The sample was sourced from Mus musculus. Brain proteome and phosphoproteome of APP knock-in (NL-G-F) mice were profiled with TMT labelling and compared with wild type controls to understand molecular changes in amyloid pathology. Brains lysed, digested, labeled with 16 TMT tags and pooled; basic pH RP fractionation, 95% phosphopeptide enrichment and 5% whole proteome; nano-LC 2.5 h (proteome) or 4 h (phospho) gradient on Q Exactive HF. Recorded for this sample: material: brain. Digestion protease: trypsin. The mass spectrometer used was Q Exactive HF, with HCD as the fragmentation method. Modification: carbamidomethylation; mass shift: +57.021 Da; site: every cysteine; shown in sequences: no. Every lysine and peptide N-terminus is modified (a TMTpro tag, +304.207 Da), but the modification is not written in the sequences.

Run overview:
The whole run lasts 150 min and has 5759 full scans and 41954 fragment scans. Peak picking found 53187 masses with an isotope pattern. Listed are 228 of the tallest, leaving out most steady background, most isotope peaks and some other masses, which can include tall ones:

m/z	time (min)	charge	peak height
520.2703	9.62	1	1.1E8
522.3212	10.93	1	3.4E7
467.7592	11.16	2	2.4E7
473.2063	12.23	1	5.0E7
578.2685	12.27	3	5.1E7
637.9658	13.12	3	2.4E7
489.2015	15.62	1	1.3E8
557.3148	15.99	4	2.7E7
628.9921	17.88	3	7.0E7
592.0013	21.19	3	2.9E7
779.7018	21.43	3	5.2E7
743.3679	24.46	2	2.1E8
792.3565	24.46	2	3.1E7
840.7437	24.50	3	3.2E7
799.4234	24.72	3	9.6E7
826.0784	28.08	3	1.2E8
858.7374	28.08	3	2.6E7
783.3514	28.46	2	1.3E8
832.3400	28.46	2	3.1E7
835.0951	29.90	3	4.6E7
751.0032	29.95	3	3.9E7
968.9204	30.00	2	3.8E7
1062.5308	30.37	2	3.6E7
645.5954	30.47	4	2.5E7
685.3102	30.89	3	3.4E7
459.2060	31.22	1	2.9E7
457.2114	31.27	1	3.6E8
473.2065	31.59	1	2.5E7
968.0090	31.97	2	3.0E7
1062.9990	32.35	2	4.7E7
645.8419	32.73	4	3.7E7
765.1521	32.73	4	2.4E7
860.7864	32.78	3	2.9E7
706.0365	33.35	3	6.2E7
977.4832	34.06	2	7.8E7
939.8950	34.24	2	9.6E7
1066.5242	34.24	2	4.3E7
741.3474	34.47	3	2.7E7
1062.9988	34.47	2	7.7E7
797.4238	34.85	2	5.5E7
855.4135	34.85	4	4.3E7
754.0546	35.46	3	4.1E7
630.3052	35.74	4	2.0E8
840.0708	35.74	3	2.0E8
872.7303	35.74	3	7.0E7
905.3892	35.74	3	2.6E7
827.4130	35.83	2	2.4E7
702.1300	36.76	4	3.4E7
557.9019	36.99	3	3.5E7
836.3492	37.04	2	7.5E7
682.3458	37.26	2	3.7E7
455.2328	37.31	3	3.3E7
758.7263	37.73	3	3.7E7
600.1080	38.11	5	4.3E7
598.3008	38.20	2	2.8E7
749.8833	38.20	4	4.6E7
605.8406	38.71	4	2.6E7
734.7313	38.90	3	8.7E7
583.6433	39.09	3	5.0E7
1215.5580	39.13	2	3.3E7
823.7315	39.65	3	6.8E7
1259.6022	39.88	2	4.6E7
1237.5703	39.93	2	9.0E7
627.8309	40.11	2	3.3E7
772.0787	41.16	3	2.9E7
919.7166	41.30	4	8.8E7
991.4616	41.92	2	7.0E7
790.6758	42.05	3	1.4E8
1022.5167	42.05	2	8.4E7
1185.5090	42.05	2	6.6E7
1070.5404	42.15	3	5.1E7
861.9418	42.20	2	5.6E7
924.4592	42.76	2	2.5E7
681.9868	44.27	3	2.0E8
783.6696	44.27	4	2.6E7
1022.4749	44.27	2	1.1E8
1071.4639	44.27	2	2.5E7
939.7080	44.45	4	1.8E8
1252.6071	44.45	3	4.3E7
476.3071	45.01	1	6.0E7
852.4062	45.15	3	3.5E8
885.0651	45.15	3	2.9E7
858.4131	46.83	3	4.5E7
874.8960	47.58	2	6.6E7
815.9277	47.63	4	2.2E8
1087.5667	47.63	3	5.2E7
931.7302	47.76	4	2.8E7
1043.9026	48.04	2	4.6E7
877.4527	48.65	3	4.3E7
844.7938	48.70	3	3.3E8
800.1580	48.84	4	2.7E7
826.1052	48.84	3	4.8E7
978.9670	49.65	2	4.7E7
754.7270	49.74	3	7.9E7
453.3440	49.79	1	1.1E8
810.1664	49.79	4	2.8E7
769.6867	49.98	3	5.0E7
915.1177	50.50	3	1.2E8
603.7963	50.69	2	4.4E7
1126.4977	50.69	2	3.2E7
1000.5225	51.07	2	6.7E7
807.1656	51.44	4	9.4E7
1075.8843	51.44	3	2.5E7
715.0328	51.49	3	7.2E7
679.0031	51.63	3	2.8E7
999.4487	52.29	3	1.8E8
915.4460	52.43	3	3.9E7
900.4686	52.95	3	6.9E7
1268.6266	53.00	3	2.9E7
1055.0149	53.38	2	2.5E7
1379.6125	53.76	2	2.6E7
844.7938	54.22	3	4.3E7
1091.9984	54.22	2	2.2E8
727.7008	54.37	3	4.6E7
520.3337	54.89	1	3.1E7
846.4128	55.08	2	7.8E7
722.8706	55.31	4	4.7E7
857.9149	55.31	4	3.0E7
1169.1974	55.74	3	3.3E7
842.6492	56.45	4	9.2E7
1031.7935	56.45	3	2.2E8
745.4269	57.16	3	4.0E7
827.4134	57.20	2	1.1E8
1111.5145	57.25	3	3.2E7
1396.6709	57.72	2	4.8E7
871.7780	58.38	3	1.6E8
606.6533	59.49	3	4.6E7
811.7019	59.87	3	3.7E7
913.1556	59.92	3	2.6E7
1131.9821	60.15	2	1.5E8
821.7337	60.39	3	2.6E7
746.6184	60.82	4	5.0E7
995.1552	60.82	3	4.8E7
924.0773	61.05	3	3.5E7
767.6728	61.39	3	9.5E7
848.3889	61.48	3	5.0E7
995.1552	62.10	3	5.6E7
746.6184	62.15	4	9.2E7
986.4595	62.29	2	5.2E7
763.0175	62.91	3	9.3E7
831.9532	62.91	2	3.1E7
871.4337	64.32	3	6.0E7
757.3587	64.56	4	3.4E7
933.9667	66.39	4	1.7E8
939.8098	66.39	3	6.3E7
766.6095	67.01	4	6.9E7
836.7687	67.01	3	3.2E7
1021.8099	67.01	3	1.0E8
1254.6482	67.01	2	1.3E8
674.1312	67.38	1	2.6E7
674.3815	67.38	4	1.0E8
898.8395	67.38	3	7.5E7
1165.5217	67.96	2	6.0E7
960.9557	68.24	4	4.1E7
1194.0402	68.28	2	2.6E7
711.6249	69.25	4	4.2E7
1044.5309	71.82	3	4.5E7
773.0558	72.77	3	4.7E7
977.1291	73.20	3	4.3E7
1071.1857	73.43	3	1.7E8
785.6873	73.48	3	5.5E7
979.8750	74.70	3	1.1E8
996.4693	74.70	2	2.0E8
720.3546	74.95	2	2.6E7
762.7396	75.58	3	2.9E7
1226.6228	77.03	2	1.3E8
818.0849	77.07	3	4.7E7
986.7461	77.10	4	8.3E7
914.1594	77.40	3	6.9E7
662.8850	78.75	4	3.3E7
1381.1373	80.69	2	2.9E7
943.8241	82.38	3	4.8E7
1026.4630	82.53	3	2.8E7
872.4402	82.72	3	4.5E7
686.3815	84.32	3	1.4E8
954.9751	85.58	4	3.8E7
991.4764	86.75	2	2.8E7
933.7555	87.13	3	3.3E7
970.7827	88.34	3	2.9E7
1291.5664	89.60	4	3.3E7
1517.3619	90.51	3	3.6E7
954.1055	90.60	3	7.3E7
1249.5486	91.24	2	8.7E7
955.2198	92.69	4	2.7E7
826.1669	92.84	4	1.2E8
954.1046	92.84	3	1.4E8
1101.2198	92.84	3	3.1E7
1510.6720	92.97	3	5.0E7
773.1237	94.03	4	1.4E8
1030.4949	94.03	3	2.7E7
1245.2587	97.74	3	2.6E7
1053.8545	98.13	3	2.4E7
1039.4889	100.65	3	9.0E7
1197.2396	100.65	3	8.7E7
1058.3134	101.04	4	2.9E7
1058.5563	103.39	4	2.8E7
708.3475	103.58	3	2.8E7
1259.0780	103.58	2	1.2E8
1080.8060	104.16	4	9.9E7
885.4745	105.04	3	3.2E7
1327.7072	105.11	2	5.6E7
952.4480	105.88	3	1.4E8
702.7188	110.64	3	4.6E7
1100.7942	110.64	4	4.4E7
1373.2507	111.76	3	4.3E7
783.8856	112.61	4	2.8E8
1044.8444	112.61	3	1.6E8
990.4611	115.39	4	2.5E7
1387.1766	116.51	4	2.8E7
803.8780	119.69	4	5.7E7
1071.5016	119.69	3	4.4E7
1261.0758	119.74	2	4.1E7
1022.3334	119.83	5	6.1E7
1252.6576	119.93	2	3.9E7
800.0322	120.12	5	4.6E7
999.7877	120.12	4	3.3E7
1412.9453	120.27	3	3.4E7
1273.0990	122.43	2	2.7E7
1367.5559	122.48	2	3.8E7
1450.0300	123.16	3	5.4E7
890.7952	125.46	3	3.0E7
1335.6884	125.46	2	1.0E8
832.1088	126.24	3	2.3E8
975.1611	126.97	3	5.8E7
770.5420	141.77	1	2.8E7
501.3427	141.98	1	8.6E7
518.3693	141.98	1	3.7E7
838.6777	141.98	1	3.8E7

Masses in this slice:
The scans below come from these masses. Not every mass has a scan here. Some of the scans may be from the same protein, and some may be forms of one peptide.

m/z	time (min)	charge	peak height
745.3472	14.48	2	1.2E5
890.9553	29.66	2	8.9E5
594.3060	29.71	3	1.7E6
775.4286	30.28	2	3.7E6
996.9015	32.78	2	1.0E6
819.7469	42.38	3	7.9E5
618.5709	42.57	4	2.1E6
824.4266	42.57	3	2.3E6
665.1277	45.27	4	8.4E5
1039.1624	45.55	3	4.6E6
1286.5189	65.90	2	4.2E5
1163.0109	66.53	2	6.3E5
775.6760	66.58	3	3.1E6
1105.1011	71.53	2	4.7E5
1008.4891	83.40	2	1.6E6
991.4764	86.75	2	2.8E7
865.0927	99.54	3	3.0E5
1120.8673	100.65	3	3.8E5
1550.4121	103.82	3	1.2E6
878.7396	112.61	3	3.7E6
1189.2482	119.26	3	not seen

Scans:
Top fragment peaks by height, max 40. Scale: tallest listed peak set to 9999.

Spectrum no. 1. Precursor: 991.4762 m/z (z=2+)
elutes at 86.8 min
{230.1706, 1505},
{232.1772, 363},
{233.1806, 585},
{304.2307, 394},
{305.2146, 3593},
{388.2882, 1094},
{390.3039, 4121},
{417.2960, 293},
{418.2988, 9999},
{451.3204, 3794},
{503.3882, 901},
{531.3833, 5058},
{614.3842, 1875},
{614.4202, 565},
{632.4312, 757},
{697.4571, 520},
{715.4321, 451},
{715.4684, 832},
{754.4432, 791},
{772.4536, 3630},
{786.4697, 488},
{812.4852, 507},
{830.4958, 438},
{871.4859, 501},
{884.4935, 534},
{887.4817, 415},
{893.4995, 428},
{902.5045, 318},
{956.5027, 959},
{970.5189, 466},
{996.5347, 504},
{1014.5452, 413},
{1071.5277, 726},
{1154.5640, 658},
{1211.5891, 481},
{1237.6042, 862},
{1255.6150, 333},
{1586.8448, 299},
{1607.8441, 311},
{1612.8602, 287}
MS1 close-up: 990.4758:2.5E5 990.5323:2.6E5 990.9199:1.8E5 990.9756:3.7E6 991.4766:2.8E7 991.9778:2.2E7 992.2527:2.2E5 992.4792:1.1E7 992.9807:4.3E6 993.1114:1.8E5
Likeliest peptide: LITT[Phospho]DS[Phospho]DGTYK
Assignment confidence: 95%
Source protein: UPF0606 protein KIAA1549 (Kiaa1549, Q68FD9)
Ion assignments: 451.3204 [y1+ +K], 614.3842 [y2+ +Y], 715.4321 [y3+ +T], 772.4536 [y4+ +G], 887.4817 [y5+ +D], 418.2988 [b1+ +L], 531.3833 [b2+ +I], 632.4312 [b3+ +T], 754.4432 [y4-H2O+], 956.5027 [y6-H3PO4+], 1071.5277 [y7-H3PO4+], 614.4202 [b3-H2O+], 715.4684 [b4-H3PO4+], 830.4958 [b5-H3PO4+], 390.3039 [a1+], 503.3882 [a2+], 305.2146 [tag ion]

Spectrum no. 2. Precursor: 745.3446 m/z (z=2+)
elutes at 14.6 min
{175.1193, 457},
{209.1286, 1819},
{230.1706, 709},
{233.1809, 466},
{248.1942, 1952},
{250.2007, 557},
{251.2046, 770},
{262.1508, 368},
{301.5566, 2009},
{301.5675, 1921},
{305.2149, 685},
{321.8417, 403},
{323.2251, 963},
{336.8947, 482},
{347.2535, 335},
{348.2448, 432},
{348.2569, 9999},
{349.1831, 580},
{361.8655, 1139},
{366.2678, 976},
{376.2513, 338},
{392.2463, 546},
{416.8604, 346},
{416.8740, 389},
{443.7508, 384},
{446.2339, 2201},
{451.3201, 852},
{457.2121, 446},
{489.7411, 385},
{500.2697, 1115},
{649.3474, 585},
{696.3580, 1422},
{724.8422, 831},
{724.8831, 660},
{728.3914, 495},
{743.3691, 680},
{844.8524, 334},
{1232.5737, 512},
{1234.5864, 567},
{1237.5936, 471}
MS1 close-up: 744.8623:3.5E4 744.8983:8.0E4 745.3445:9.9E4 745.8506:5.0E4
Likeliest peptide: ASGEPS[Phospho]VESSR
Assignment confidence: 95%
Source protein: Dihydropyrimidinase-related protein 2 (Dpysl2, A0AAQ4VMY7)
Ion assignments: 175.1193 [y1+ +R], 262.1508 [y2+ +S], 349.1831 [y3+ +S], 376.2513 [b1+ +A], 649.3474 [b4+ +SGE], 743.3691 [y7-H3PO4+], 728.3914 [b5-H2O+], 348.2569 [a1+], 696.3580 [parent-H3PO4++], 305.2149 [tag ion]

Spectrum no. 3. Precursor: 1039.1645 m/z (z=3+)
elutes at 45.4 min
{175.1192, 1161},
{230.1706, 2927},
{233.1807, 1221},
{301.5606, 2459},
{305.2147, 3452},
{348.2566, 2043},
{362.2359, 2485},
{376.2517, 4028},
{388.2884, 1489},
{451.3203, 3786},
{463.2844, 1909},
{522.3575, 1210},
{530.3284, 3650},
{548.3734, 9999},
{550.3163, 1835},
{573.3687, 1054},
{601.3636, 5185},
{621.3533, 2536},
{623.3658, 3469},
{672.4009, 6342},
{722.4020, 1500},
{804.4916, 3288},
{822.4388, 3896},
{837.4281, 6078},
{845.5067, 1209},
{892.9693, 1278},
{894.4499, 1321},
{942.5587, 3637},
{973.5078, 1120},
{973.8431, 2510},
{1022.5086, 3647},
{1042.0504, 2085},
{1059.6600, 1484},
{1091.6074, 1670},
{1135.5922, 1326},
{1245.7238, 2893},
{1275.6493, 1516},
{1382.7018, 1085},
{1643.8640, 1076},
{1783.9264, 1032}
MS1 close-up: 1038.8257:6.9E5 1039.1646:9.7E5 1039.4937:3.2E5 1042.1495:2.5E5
Likeliest peptide: no peptide assigned

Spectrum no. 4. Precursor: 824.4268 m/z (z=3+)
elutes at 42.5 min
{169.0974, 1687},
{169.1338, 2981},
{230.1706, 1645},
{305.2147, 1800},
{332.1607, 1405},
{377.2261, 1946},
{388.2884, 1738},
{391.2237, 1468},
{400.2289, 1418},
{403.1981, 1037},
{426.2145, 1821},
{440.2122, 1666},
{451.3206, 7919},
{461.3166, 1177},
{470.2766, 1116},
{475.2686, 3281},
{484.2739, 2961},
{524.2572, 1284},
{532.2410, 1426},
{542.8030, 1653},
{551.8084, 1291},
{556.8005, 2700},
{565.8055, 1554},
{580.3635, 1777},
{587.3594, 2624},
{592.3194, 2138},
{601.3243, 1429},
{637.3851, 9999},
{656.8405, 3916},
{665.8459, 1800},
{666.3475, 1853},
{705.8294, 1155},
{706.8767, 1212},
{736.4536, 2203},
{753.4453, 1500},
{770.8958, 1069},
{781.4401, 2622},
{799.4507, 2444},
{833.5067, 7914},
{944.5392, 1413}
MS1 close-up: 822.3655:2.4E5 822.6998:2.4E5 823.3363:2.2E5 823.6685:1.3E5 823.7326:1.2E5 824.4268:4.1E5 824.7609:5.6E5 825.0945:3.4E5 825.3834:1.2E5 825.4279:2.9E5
Likeliest peptide: RGS[Phospho]GHPAYAEVEPVGEK
Assignment confidence: 99%
Source protein: Plexin domain-containing protein 2 (Plxdc2, Q9DC11)
Ion assignments: 451.3206 [y1+ +K], 580.3635 [y2+ +E], 637.3851 [y3+ +G], 736.4536 [y4+ +V], 833.5067 [y5+ +P], 461.3166 [b1+ +R], 440.2122 [b5++], 524.2572 [b7++ +PA], 705.8294 [b10++ +YAE], 944.5392 [y6-H2O+], 587.3594 [b3-H3PO4+], 781.4401 [b5-H3PO4+], 391.2237 [b5-H3PO4++], 475.2686 [b7-H3PO4++], 556.8005 [b8-H3PO4++], 592.3194 [b9-H3PO4++], 656.8405 [b10-H3PO4++], 770.8958 [b12-H3PO4++], 169.0974 [int PA], 332.1607 [int PAY], 403.1981 [int PAYA], 532.2410 [int PAYAE], 305.2147 [tag ion]

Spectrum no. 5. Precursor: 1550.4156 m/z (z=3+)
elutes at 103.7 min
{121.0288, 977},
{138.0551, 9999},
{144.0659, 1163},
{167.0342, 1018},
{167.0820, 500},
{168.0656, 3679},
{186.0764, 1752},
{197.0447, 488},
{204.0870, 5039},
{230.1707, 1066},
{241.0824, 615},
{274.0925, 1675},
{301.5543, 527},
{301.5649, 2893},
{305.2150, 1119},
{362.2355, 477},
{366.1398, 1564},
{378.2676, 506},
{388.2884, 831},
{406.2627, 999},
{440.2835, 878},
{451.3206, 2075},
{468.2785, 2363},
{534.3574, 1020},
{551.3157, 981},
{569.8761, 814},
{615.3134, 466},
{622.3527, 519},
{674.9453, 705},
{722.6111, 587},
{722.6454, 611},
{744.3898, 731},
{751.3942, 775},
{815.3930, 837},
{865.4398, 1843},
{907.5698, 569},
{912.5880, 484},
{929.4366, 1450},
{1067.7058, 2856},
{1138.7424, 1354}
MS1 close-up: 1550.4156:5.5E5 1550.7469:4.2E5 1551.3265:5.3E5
Likeliest peptide: YM[Oxidation]AENPT[Phospho]AGVVQEEEEDNLEYDSDGNPIAPSKK at M+1
Assignment confidence: 40%
Competing matches: YM[Oxidation]AENPTAGVVQEEEEDNLEYDS[Phospho]DGNPIAPSKK at M+1 35%; YM[Oxidation]AENPTAGVVQEEEEDNLEY[Phospho]DSDGNPIAPSKK at M+1 10%
Source protein: ATP-dependent RNA helicase DDX42 (Ddx42, Q810A7)
Ion assignments, assuming the first: 451.3206 [y1+ +K], 1067.7058 [y4+ +PSK], 534.3574 [y4++], 1138.7424 [y5+ +A], 569.8761 [y5++], 674.9453 [y7++ +PI], 468.2785 [b1+ +Y], 615.3134 [b2+ +M[Oxidation]], 815.3930 [b4+ +AE], 929.4366 [b5+ +N], 551.3157 [b2-CH4SO+], 622.3527 [b3-CH4SO+], 751.3942 [b4-CH4SO+], 865.4398 [b5-CH4SO+], 440.2835 [a1+], 305.2150 [tag ion]

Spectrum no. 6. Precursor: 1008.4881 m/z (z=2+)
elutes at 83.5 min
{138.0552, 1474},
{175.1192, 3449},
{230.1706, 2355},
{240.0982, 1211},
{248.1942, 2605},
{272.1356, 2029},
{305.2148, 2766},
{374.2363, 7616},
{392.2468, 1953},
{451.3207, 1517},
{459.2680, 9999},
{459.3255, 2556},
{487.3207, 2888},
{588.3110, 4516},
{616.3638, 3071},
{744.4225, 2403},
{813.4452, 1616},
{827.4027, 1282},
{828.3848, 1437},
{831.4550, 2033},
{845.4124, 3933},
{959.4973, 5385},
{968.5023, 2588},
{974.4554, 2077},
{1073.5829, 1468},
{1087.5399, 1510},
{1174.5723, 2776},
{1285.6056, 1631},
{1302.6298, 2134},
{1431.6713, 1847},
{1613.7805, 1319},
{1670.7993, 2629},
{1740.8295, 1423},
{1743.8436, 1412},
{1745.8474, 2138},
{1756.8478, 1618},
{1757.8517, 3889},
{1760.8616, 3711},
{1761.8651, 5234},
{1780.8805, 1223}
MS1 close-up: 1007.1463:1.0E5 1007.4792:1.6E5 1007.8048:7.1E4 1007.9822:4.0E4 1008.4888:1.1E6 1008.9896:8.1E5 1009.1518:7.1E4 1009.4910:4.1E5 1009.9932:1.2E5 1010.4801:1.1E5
Likeliest peptide: S[Phospho]IEQSIEQEEGLNR
Assignment confidence: 99%
Source protein: Syntaxin-1A (Stx1a, O35526)
Ion assignments: 175.1192 [y1+ +R], 459.2680 [y4+ +GLN], 588.3110 [y5+ +E], 845.4124 [y7+ +QE], 974.4554 [y8+ +E], 1087.5399 [y9+ +I], 1174.5723 [y10+ +S], 1302.6298 [y11+ +Q], 1431.6713 [y12+ +E], 272.1356 [y2-NH3+], 827.4027 [y7-H2O+], 828.3848 [y7-NH3+], 1285.6056 [y11-NH3+], 487.3207 [b2-H3PO4+], 616.3638 [b3-H3PO4+], 744.4225 [b4-H3PO4+], 831.4550 [b5-H3PO4+], 1073.5829 [b7-H3PO4+], 959.4973 [parent-H3PO4++], 305.2148 [tag ion]

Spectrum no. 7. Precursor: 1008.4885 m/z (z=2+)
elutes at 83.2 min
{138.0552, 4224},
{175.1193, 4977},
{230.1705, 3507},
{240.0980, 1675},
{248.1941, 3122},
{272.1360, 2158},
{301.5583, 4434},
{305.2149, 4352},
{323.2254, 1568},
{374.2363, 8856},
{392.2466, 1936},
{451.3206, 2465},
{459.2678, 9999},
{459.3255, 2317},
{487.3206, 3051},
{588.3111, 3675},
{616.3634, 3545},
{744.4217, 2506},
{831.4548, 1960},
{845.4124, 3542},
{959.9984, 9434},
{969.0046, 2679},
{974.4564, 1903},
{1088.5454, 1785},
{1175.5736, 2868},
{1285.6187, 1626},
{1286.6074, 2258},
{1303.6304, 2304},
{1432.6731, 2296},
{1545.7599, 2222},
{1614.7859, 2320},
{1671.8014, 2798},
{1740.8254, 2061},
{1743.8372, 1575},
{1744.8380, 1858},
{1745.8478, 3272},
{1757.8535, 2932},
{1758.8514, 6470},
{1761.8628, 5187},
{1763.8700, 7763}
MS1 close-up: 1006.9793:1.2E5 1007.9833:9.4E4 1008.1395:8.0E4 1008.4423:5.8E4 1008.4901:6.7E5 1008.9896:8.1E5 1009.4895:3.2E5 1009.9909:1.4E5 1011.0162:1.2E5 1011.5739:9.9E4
The same precursor as scan 6 and at about the same time. The peaks in common include that scan's y1+, y4+, y5+, y7+ and y8+.
Likeliest peptide: S[Phospho]IEQSIEQEEGLNR
Assignment confidence: 99%
Source protein: Syntaxin-1A (Stx1a, O35526)
Ion assignments: 175.1193 [y1+ +R], 459.2678 [y4+ +GLN], 588.3111 [y5+ +E], 845.4124 [y7+ +QE], 974.4564 [y8+ +E], 272.1360 [y2-NH3+], 487.3206 [b2-H3PO4+], 616.3634 [b3-H3PO4+], 744.4217 [b4-H3PO4+], 831.4548 [b5-H3PO4+], 305.2149 [tag ion]

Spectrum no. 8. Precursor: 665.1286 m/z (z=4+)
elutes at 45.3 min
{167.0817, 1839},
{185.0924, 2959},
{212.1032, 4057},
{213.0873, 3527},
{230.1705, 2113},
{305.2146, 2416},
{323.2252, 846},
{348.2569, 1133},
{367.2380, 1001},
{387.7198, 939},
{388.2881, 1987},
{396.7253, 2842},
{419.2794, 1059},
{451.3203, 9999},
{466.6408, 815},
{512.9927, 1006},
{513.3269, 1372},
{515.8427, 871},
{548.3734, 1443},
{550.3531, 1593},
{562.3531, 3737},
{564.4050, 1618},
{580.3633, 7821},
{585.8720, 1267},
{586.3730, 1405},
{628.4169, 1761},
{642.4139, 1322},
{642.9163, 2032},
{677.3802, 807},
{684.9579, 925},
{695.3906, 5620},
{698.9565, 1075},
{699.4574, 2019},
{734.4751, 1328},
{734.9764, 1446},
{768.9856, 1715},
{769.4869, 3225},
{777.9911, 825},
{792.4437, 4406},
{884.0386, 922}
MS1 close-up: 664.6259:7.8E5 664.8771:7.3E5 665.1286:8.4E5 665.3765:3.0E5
Likeliest peptide: RKHS[Phospho]AILASPNPDEK at M+2
Assignment confidence: 95%
Source protein: Syntaxin-1A (Stx1a, O35526)
Ion assignments: 451.3203 [y1+ +K], 580.3633 [y2+ +E], 695.3906 [y3+ +D], 792.4437 [y4+ +P], 396.7253 [y4++], 515.8427 [b3++ +RKH], 562.3531 [y2-H2O+], 677.3802 [y3-H2O+], 387.7198 [y4-H2O++], 550.3531 [b4-H3PO4++], 585.8720 [b5-H3PO4++], 642.4139 [b6-H3PO4++], 698.9565 [b7-H3PO4++], 734.4751 [b8-H3PO4++], 777.9911 [b9-H3PO4++], 167.0817 [int SP-H2O], 185.0924 [int SP], 212.1032 [int PN], 213.0873 [int PD], 305.2146 [tag ion], 586.3730 [b5-H3PO4++ M+1], 642.9163 [b6-H3PO4++ M+1], 699.4574 [b7-H3PO4++ M+1], 734.9764 [b8-H3PO4++ M+1]

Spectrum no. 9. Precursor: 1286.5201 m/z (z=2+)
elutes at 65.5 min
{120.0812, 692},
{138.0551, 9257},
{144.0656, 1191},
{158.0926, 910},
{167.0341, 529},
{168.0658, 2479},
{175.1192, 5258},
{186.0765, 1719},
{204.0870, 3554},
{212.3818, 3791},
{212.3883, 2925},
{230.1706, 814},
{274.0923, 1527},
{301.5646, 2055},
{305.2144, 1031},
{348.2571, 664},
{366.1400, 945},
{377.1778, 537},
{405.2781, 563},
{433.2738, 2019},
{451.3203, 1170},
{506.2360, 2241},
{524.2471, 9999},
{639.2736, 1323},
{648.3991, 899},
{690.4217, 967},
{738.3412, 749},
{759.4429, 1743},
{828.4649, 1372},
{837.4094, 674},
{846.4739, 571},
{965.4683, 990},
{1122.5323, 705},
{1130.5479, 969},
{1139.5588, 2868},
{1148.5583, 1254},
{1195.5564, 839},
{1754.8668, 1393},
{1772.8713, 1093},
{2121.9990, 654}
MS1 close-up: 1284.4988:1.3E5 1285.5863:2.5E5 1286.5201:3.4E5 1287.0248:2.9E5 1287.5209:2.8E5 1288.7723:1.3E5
Likeliest peptide: QTRS[Phospho]S[Phospho]GS[Phospho]ETEQVVDFSDR
Assignment confidence: 50%
Competing matches: QTRS[Phospho]SGS[Phospho]ET[Phospho]EQVVDFSDR 20%; QTRSS[Phospho]GS[Phospho]ET[Phospho]EQVVDFSDR 10%; something unlisted 20%
Source protein: Histone acetyltransferase KAT7 (Kat7, Q5SVQ0), if the peptide is right
Ion assignments, assuming the first: 175.1192 [y1+ +R], 377.1778 [y3+ +SD], 524.2471 [y4+ +F], 639.2736 [y5+ +D], 738.3412 [y6+ +V], 837.4094 [y7+ +V], 965.4683 [y8+ +Q], 1195.5564 [y10+ +TE], 433.2738 [b1+ +Q], 690.4217 [b3+ +TR], 158.0926 [y1-NH3+], 506.2360 [y4-H2O+], 759.4429 [b4-H3PO4+], 405.2781 [a1+], 120.0812 [imm F], 305.2144 [tag ion]

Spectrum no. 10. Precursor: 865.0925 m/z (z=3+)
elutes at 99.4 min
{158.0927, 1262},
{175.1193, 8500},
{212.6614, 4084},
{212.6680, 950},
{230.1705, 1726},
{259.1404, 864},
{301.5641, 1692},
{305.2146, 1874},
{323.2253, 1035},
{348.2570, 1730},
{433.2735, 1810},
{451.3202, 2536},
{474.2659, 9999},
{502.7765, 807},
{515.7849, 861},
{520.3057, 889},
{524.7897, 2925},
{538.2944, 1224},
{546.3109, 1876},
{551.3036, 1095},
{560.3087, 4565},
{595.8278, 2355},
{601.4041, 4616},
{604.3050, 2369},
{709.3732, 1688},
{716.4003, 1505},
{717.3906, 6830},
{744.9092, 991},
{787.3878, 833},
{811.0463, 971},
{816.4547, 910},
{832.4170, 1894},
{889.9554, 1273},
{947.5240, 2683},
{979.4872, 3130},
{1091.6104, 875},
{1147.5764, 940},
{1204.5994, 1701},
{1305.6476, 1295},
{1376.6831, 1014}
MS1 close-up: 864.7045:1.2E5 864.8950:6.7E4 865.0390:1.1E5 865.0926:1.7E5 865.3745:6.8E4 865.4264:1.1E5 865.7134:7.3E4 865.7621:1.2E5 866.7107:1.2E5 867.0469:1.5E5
Likeliest peptide: RGTGGVDTAATGS[Phospho]VFDISNLDR
Assignment confidence: 99%
Source protein: Creatine kinase U-type, mitochondrial (Ckmt1, P30275)
Ion assignments: 175.1193 [y1+ +R], 259.1404 [y4++ +NLD], 604.3050 [y5+ +S], 717.3906 [y6+ +I], 832.4170 [y7+ +D], 979.4872 [y8+ +F], 947.5240 [b7+], 474.2659 [b7++], 524.7897 [b8++ +T], 560.3087 [b9++ +A], 595.8278 [b10++ +A], 158.0927 [y1-NH3+], 1147.5764 [y10-H3PO4+], 1204.5994 [y11-H3PO4+], 1305.6476 [y12-H3PO4+], 1376.6831 [y13-H3PO4+], 716.4003 [b5-NH3+], 515.7849 [b8-H2O++], 551.3036 [b9-H2O++], 709.3732 [b13-H3PO4++], 889.9554 [b16-H3PO4++], 305.2146 [tag ion]

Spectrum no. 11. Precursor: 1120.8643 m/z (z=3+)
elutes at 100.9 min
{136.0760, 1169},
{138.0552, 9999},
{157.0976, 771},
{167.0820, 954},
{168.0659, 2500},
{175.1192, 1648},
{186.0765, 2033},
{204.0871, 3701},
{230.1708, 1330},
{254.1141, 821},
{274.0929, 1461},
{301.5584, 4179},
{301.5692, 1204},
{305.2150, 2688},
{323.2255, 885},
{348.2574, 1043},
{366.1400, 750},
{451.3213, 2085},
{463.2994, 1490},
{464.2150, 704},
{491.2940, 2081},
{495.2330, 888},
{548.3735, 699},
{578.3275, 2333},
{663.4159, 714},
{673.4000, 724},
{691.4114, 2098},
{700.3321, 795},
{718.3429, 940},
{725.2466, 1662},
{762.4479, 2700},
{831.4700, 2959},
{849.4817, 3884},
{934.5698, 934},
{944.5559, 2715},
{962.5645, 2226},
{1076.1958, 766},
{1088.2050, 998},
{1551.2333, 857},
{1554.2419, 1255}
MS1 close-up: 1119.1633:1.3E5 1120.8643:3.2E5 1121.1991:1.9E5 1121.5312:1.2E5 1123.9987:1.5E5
Likeliest peptide: WSLASLPSSGYGTNTPSSTVSSSSSS[Phospho]RER at M+1
Assignment confidence: 10%
Competing matches: WSLASLPSSGYGTNTPS[Phospho]STVSSSSSSRER at M+1 10%; WSLASLPSSGYGTNTPSSTVSSSSS[Phospho]SRER at M+1 10%; WSLASLPSSGYGTNTPSSTVSSSS[Phospho]SSRER at M+1 10%; something unlisted 60%
Source protein: Microtubule-associated serine/threonine-protein kinase 3 (Mast3, Q3U214), if the peptide is right
Ion assignments, assuming the first: 175.1192 [y1+ +R], 491.2940 [b1+ +W], 578.3275 [b2+ +S], 691.4114 [b3+ +L], 762.4479 [b4+ +A], 849.4817 [b5+ +S], 962.5645 [b6+ +L], 718.3429 [y14-H3PO4++], 673.4000 [b3-H2O+], 831.4700 [b5-H2O+], 944.5559 [b6-H2O+], 463.2994 [a1+], 663.4159 [a3+], 934.5698 [a6+], 136.0760 [imm Y], 305.2150 [tag ion]

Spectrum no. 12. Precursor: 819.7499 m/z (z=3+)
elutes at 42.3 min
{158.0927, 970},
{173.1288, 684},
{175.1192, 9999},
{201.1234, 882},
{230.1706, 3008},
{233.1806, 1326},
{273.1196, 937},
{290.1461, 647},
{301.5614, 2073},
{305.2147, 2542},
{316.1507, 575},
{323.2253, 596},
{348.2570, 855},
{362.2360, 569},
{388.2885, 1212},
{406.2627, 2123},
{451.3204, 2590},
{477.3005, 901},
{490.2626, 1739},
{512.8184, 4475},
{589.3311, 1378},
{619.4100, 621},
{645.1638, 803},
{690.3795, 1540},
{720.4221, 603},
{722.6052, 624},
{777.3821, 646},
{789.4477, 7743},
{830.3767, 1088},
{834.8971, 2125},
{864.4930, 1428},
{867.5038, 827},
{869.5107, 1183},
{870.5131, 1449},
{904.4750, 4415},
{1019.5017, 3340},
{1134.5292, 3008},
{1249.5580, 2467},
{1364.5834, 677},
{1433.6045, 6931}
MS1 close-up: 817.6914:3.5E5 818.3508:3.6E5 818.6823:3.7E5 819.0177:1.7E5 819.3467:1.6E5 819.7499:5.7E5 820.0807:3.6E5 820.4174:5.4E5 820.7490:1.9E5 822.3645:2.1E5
Likeliest peptide: TAKDS[Dehydrated]DDDDDVTVTVDR
Assignment confidence: 90%
Source protein: Syntaxin-1A (Stx1a, O35526)
Ion assignments: 175.1192 [y1+ +R], 290.1461 [y2+ +D], 490.2626 [y4+ +TV], 589.3311 [y5+ +V], 690.3795 [y6+ +T], 789.4477 [y7+ +V], 904.4750 [y8+ +D], 1019.5017 [y9+ +D], 1134.5292 [y10+ +D], 1249.5580 [y11+ +D], 1364.5834 [y12+ +D], 1433.6045 [y13+ +S[Dehydrated]], 406.2627 [b1+ +T], 477.3005 [b2+ +A], 512.8184 [b4++ +KD], 777.3821 [b9++], 834.8971 [b10++ +D], 158.0927 [y1-NH3+], 273.1196 [y2-NH3+], 173.1288 [int VT-CO], 201.1234 [int VT], 316.1507 [int DVT], 305.2147 [tag ion]

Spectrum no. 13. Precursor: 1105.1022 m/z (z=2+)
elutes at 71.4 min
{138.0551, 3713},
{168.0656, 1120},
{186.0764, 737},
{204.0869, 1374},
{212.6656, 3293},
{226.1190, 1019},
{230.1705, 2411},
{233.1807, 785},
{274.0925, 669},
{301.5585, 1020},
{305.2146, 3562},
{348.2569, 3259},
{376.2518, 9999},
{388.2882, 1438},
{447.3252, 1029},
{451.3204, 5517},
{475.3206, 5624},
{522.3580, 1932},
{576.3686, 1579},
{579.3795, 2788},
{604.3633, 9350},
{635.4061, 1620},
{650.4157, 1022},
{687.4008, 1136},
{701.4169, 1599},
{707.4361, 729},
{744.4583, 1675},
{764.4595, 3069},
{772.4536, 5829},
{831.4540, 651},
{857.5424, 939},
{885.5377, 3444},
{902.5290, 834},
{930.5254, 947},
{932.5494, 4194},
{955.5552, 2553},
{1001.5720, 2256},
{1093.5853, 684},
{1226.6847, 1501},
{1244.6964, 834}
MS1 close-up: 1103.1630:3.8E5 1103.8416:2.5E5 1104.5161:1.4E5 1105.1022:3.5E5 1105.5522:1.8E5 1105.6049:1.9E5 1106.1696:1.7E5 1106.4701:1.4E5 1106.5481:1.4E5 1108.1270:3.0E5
Likeliest peptide: AVEPALPQS[Phospho]PAGGAGAK
Assignment confidence: 99%
Source protein: Ribosome biogenesis protein SLX9 homolog (Slx9, P58468)
Ion assignments: 451.3204 [y1+ +K], 522.3580 [y2+ +A], 579.3795 [y3+ +G], 650.4157 [y4+ +A], 707.4361 [y5+ +G], 764.4595 [y6+ +G], 932.5494 [y8+ +PA], 376.2518 [b1+ +A], 475.3206 [b2+ +V], 604.3633 [b3+ +E], 701.4169 [b4+ +P], 772.4536 [b5+ +A], 885.5377 [b6+ +L], 1001.5720 [y9-H3PO4+], 1226.6847 [y11-H3PO4+], 348.2569 [a1+], 447.3252 [a2+], 576.3686 [a3+], 744.4583 [a5+], 857.5424 [a6+], 226.1190 [int PQ], 305.2146 [tag ion]

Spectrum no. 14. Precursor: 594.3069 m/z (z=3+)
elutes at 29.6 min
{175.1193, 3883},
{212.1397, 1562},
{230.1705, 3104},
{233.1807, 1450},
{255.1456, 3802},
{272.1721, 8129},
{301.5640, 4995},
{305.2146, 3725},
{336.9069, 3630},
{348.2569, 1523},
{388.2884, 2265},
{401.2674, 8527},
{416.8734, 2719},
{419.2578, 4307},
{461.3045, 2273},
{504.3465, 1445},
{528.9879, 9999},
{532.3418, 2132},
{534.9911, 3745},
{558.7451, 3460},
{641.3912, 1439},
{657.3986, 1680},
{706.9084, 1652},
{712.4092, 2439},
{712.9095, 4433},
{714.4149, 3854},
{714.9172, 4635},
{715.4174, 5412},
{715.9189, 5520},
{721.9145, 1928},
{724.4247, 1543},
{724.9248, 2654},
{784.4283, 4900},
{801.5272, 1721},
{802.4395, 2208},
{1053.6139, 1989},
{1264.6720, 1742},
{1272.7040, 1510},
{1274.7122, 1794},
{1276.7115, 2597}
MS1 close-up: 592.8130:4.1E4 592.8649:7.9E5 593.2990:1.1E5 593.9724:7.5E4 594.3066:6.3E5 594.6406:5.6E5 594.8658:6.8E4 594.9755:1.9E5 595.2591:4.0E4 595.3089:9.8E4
Likeliest peptide: NLGS[Phospho]GS[Phospho]PKPR
Assignment confidence: 99%
Source protein: Dihydropyrimidinase-related protein 2 (Dpysl2, A0AAQ4VMY7)
Ion assignments: 175.1193 [y1+ +R], 272.1721 [y2+ +P], 801.5272 [y4+ +PK], 401.2674 [y4++], 419.2578 [b1+ +N], 532.3418 [b2+ +L], 255.1456 [y2-NH3+], 1264.6720 [y9-H3PO4+], 504.3465 [a2+], 305.2146 [tag ion]

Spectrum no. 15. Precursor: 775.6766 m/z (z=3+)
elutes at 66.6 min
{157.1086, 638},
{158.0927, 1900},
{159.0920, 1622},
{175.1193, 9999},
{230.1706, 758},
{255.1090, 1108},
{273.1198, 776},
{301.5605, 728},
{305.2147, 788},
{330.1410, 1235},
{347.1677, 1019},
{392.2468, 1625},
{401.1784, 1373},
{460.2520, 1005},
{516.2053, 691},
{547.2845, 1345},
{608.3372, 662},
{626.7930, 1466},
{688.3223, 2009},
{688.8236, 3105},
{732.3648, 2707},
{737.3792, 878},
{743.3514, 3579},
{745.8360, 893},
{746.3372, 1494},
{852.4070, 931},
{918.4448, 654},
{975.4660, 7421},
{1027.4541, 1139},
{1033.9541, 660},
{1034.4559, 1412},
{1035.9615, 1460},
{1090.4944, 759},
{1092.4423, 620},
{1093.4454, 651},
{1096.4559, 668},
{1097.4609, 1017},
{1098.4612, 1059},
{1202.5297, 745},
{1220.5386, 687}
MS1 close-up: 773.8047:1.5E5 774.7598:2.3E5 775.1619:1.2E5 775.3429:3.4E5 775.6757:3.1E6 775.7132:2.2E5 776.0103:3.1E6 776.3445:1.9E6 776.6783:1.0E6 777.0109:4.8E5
Likeliest peptide: SFS[Phospho]EDREDGWGQSLGDR
Assignment confidence: 90%
Competing matches: S[Phospho]FSEDREDGWGQSLGDR 10%
Source protein: Microtubule-associated serine/threonine-protein kinase 3 (Mast3, Q3U214)
Ion assignments, assuming the first: 175.1193 [y1+ +R], 347.1677 [y3+ +GD], 460.2520 [y4+ +L], 547.2845 [y5+ +S], 732.3648 [y7+ +GQ], 918.4448 [y8+ +W], 975.4660 [y9+ +G], 1090.4944 [y10+ +D], 688.3223 [y12++ +RE], 745.8360 [y13++ +D], 392.2468 [b1+ +S], 157.1086 [y1-H2O+], 158.0927 [y1-NH3+], 273.1198 [y2-NH3+], 330.1410 [y3-NH3+], 608.3372 [b3-H3PO4+], 737.3792 [b4-H3PO4+], 852.4070 [b5-H3PO4+], 626.7930 [b8-H3PO4++], 401.1784 [int EDR], 516.2053 [int DRED], 159.0920 [imm W], 305.2147 [tag ion], 688.8236 [y12++ M+1], 746.3372 [y13++ M+1]

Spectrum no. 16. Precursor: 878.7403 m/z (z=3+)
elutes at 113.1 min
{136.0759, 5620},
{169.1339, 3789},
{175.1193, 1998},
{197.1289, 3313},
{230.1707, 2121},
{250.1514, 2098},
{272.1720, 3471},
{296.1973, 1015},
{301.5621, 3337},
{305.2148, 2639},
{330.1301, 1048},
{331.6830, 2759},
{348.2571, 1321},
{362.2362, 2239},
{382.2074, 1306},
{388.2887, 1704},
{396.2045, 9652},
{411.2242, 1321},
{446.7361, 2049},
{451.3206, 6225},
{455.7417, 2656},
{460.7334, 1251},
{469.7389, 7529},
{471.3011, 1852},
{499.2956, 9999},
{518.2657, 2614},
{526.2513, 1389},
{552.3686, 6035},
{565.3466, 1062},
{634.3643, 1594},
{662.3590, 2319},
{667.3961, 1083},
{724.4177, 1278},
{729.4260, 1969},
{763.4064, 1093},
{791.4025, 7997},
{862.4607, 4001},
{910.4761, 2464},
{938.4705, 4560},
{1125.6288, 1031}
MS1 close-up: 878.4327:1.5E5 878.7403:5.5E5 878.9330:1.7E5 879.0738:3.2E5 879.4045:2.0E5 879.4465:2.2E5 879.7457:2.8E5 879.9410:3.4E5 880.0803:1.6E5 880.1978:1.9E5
Likeliest peptide: GHYEFPVVDDLS[Phospho]S[Phospho]GDTK
Assignment confidence: 99%
Source protein: UPF0606 protein KIAA1549 (Kiaa1549, Q68FD9)
Ion assignments: 451.3206 [y1+ +K], 552.3686 [y2+ +T], 667.3961 [y3+ +D], 724.4177 [y4+ +G], 362.2362 [b1+ +G], 499.2956 [b2+ +H], 250.1514 [b2++], 662.3590 [b3+ +Y], 331.6830 [b3++], 791.4025 [b4+ +E], 396.2045 [b4++], 938.4705 [b5+ +F], 469.7389 [b5++], 518.2657 [b6++ +P], 460.7334 [b5-H2O++], 471.3011 [a2+], 634.3643 [a3+], 763.4064 [a4+], 910.4761 [a5+], 169.1339 [int PV-CO], 197.1289 [int PV], 296.1973 [int PVV], 330.1301 [int VDD], 411.2242 [int PVVD], 526.2513 [int PVVDD], 136.0759 [imm Y], 305.2148 [tag ion]

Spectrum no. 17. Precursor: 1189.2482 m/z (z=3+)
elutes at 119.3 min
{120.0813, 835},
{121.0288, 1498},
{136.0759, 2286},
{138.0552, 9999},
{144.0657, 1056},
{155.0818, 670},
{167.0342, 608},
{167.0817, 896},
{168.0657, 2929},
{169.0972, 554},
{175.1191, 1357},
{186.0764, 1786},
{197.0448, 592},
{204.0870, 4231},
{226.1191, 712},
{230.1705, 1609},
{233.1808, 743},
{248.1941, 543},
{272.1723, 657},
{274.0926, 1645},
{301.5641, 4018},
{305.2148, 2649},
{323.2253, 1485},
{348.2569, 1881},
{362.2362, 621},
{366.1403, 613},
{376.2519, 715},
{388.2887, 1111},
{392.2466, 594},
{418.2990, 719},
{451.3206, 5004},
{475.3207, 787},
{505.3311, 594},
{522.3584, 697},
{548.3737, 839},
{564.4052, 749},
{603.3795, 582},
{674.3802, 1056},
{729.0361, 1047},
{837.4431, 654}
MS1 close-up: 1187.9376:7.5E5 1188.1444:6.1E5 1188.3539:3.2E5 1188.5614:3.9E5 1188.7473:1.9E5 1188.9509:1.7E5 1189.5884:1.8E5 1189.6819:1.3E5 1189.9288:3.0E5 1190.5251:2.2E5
Likeliest peptide: no peptide assigned

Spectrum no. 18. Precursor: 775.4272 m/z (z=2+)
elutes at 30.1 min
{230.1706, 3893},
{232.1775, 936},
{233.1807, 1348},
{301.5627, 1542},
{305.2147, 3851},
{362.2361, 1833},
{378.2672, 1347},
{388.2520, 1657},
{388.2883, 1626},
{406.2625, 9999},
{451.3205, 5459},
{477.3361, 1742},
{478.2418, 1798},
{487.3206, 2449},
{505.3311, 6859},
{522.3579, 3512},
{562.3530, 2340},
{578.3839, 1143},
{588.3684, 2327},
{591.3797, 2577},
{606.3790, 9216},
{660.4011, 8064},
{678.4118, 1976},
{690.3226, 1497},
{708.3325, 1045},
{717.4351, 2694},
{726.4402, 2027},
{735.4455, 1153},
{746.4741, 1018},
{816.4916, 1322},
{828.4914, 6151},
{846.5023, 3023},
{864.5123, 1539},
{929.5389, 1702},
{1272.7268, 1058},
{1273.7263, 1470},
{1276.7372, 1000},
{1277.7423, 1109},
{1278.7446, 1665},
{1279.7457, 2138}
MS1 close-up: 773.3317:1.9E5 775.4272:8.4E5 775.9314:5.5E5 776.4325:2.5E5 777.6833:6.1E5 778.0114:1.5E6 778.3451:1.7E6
Likeliest peptide: TVTPASS[Phospho]AK
Assignment confidence: 75%
Competing matches: TVTPAS[Phospho]SAK 25%
Source protein: Dihydropyrimidinase-related protein 2 (Dpysl2, A0AAQ4VMY7)
Ion assignments, assuming the first: 451.3205 [y1+ +K], 522.3579 [y2+ +A], 406.2625 [b1+ +T], 505.3311 [b2+ +V], 606.3790 [b3+ +T], 591.3797 [y3-H3PO4+], 678.4118 [y4-H3PO4+], 846.5023 [y6-H3PO4+], 487.3206 [b2-H2O+], 588.3684 [b3-H2O+], 378.2672 [a1+], 477.3361 [a2+], 578.3839 [a3+], 726.4402 [parent-H3PO4++], 305.2147 [tag ion]

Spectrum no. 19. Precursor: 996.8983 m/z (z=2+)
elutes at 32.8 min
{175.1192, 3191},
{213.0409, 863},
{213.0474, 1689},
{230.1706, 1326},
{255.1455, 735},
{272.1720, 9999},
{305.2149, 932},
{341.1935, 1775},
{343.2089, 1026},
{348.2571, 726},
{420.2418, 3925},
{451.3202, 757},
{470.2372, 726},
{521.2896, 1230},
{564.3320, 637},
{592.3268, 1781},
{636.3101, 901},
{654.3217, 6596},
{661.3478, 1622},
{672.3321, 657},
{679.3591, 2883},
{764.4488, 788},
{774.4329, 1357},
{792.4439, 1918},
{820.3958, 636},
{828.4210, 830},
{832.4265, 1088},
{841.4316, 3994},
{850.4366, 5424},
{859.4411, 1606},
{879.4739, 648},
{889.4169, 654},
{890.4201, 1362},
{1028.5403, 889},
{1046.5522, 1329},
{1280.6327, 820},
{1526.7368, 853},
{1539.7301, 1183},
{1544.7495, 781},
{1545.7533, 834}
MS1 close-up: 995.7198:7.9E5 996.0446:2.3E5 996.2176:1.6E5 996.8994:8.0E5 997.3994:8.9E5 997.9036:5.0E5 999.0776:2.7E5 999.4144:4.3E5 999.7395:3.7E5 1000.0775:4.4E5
Likeliest peptide: DTASLST[Phospho]T[Phospho]PSES[Phospho]PR
Assignment confidence: 85%
Competing matches: DTASLS[Phospho]TT[Phospho]PSES[Phospho]PR 5%
Source protein: Gephyrin (Gphn, Q8BUV3)
Ion assignments, assuming the first: 175.1192 [y1+ +R], 272.1720 [y2+ +P], 420.2418 [b1+ +D], 521.2896 [b2+ +T], 592.3268 [b3+ +A], 679.3591 [b4+ +S], 792.4439 [b5+ +L], 879.4739 [b6+ +S], 255.1455 [y2-NH3+], 341.1935 [y3-H3PO4+], 470.2372 [y4-H3PO4+], 654.3217 [y6-H3PO4+], 661.3478 [b4-H2O+], 774.4329 [b5-H2O+], 564.3320 [a3+], 764.4488 [a5+], 305.2149 [tag ion]

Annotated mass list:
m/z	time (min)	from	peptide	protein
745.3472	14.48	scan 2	ASGEPS[Phospho]VESSR	Dpysl2
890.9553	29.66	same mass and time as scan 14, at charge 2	NLGS[Phospho]GS[Phospho]PKPR	Dpysl2
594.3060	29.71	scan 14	NLGS[Phospho]GS[Phospho]PKPR	Dpysl2
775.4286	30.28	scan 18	TVTPASS[Phospho]AK (site uncertain)	Dpysl2
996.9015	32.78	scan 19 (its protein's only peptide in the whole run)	DTASLST[Phospho]T[Phospho]PSES[Phospho]PR (site uncertain)	Gphn (rests on one peptide)
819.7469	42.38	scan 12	TAKDS[Dehydrated]DDDDDVTVTVDR	Stx1a
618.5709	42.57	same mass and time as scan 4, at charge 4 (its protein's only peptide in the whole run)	RGS[Phospho]GHPAYAEVEPVGEK	Plxdc2 (rests on one peptide)
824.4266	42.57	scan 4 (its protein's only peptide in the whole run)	RGS[Phospho]GHPAYAEVEPVGEK	Plxdc2 (rests on one peptide)
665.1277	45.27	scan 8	RKHS[Phospho]AILASPNPDEK at M+2	Stx1a
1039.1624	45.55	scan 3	no label	-
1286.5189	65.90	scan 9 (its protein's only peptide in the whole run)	QTRS[Phospho]S[Phospho]GS[Phospho]ETEQVVDFSDR (uncertain)	Kat7, if the peptide is right (rests on one peptide)
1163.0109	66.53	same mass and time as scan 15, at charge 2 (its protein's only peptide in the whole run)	SFS[Phospho]EDREDGWGQSLGDR (site uncertain)	Mast3 (rests on one peptide)
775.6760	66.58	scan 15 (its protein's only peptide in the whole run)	SFS[Phospho]EDREDGWGQSLGDR (site uncertain)	Mast3 (rests on one peptide)
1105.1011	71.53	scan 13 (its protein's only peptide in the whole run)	AVEPALPQS[Phospho]PAGGAGAK	Slx9 (rests on one peptide)
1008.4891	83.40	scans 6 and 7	S[Phospho]IEQSIEQEEGLNR	Stx1a
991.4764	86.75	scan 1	LITT[Phospho]DS[Phospho]DGTYK	Kiaa1549
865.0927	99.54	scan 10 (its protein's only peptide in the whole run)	RGTGGVDTAATGS[Phospho]VFDISNLDR	Ckmt1 (rests on one peptide)
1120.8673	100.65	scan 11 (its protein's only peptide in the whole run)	WSLASLPSSGYGTNTPSSTVSSSSSS[Phospho]RER at M+1 (only a guess)	Mast3, if the peptide is right (rests on one peptide)
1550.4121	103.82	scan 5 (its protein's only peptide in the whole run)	YM[Oxidation]AENPT[Phospho]AGVVQEEEEDNLEYDSDGNPIAPSKK at M+1 (site uncertain)	Ddx42 (rests on one peptide)
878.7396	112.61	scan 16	GHYEFPVVDDLS[Phospho]S[Phospho]GDTK	Kiaa1549
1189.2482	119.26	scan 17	no label	-

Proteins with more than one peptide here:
- Scans 1 and 16: 2 peptides of UPF0606 protein KIAA1549 (Kiaa1549, Q68FD9). These scans cover residues 1532-1548 and 1608-1618 of its 1940 residues.
- Scans 2, 14 and 18: 3 peptides of Dihydropyrimidinase-related protein 2 (Dpysl2, A0AAQ4VMY7). These scans cover residues 22-31, 85-95 and 613-621 of its 673 residues.
- Scans 6, 7, 8 and 12: 3 peptides of Syntaxin-1A (Stx1a, O35526). These scans cover residues 10-26, 56-70 and 95-108 of its 288 residues.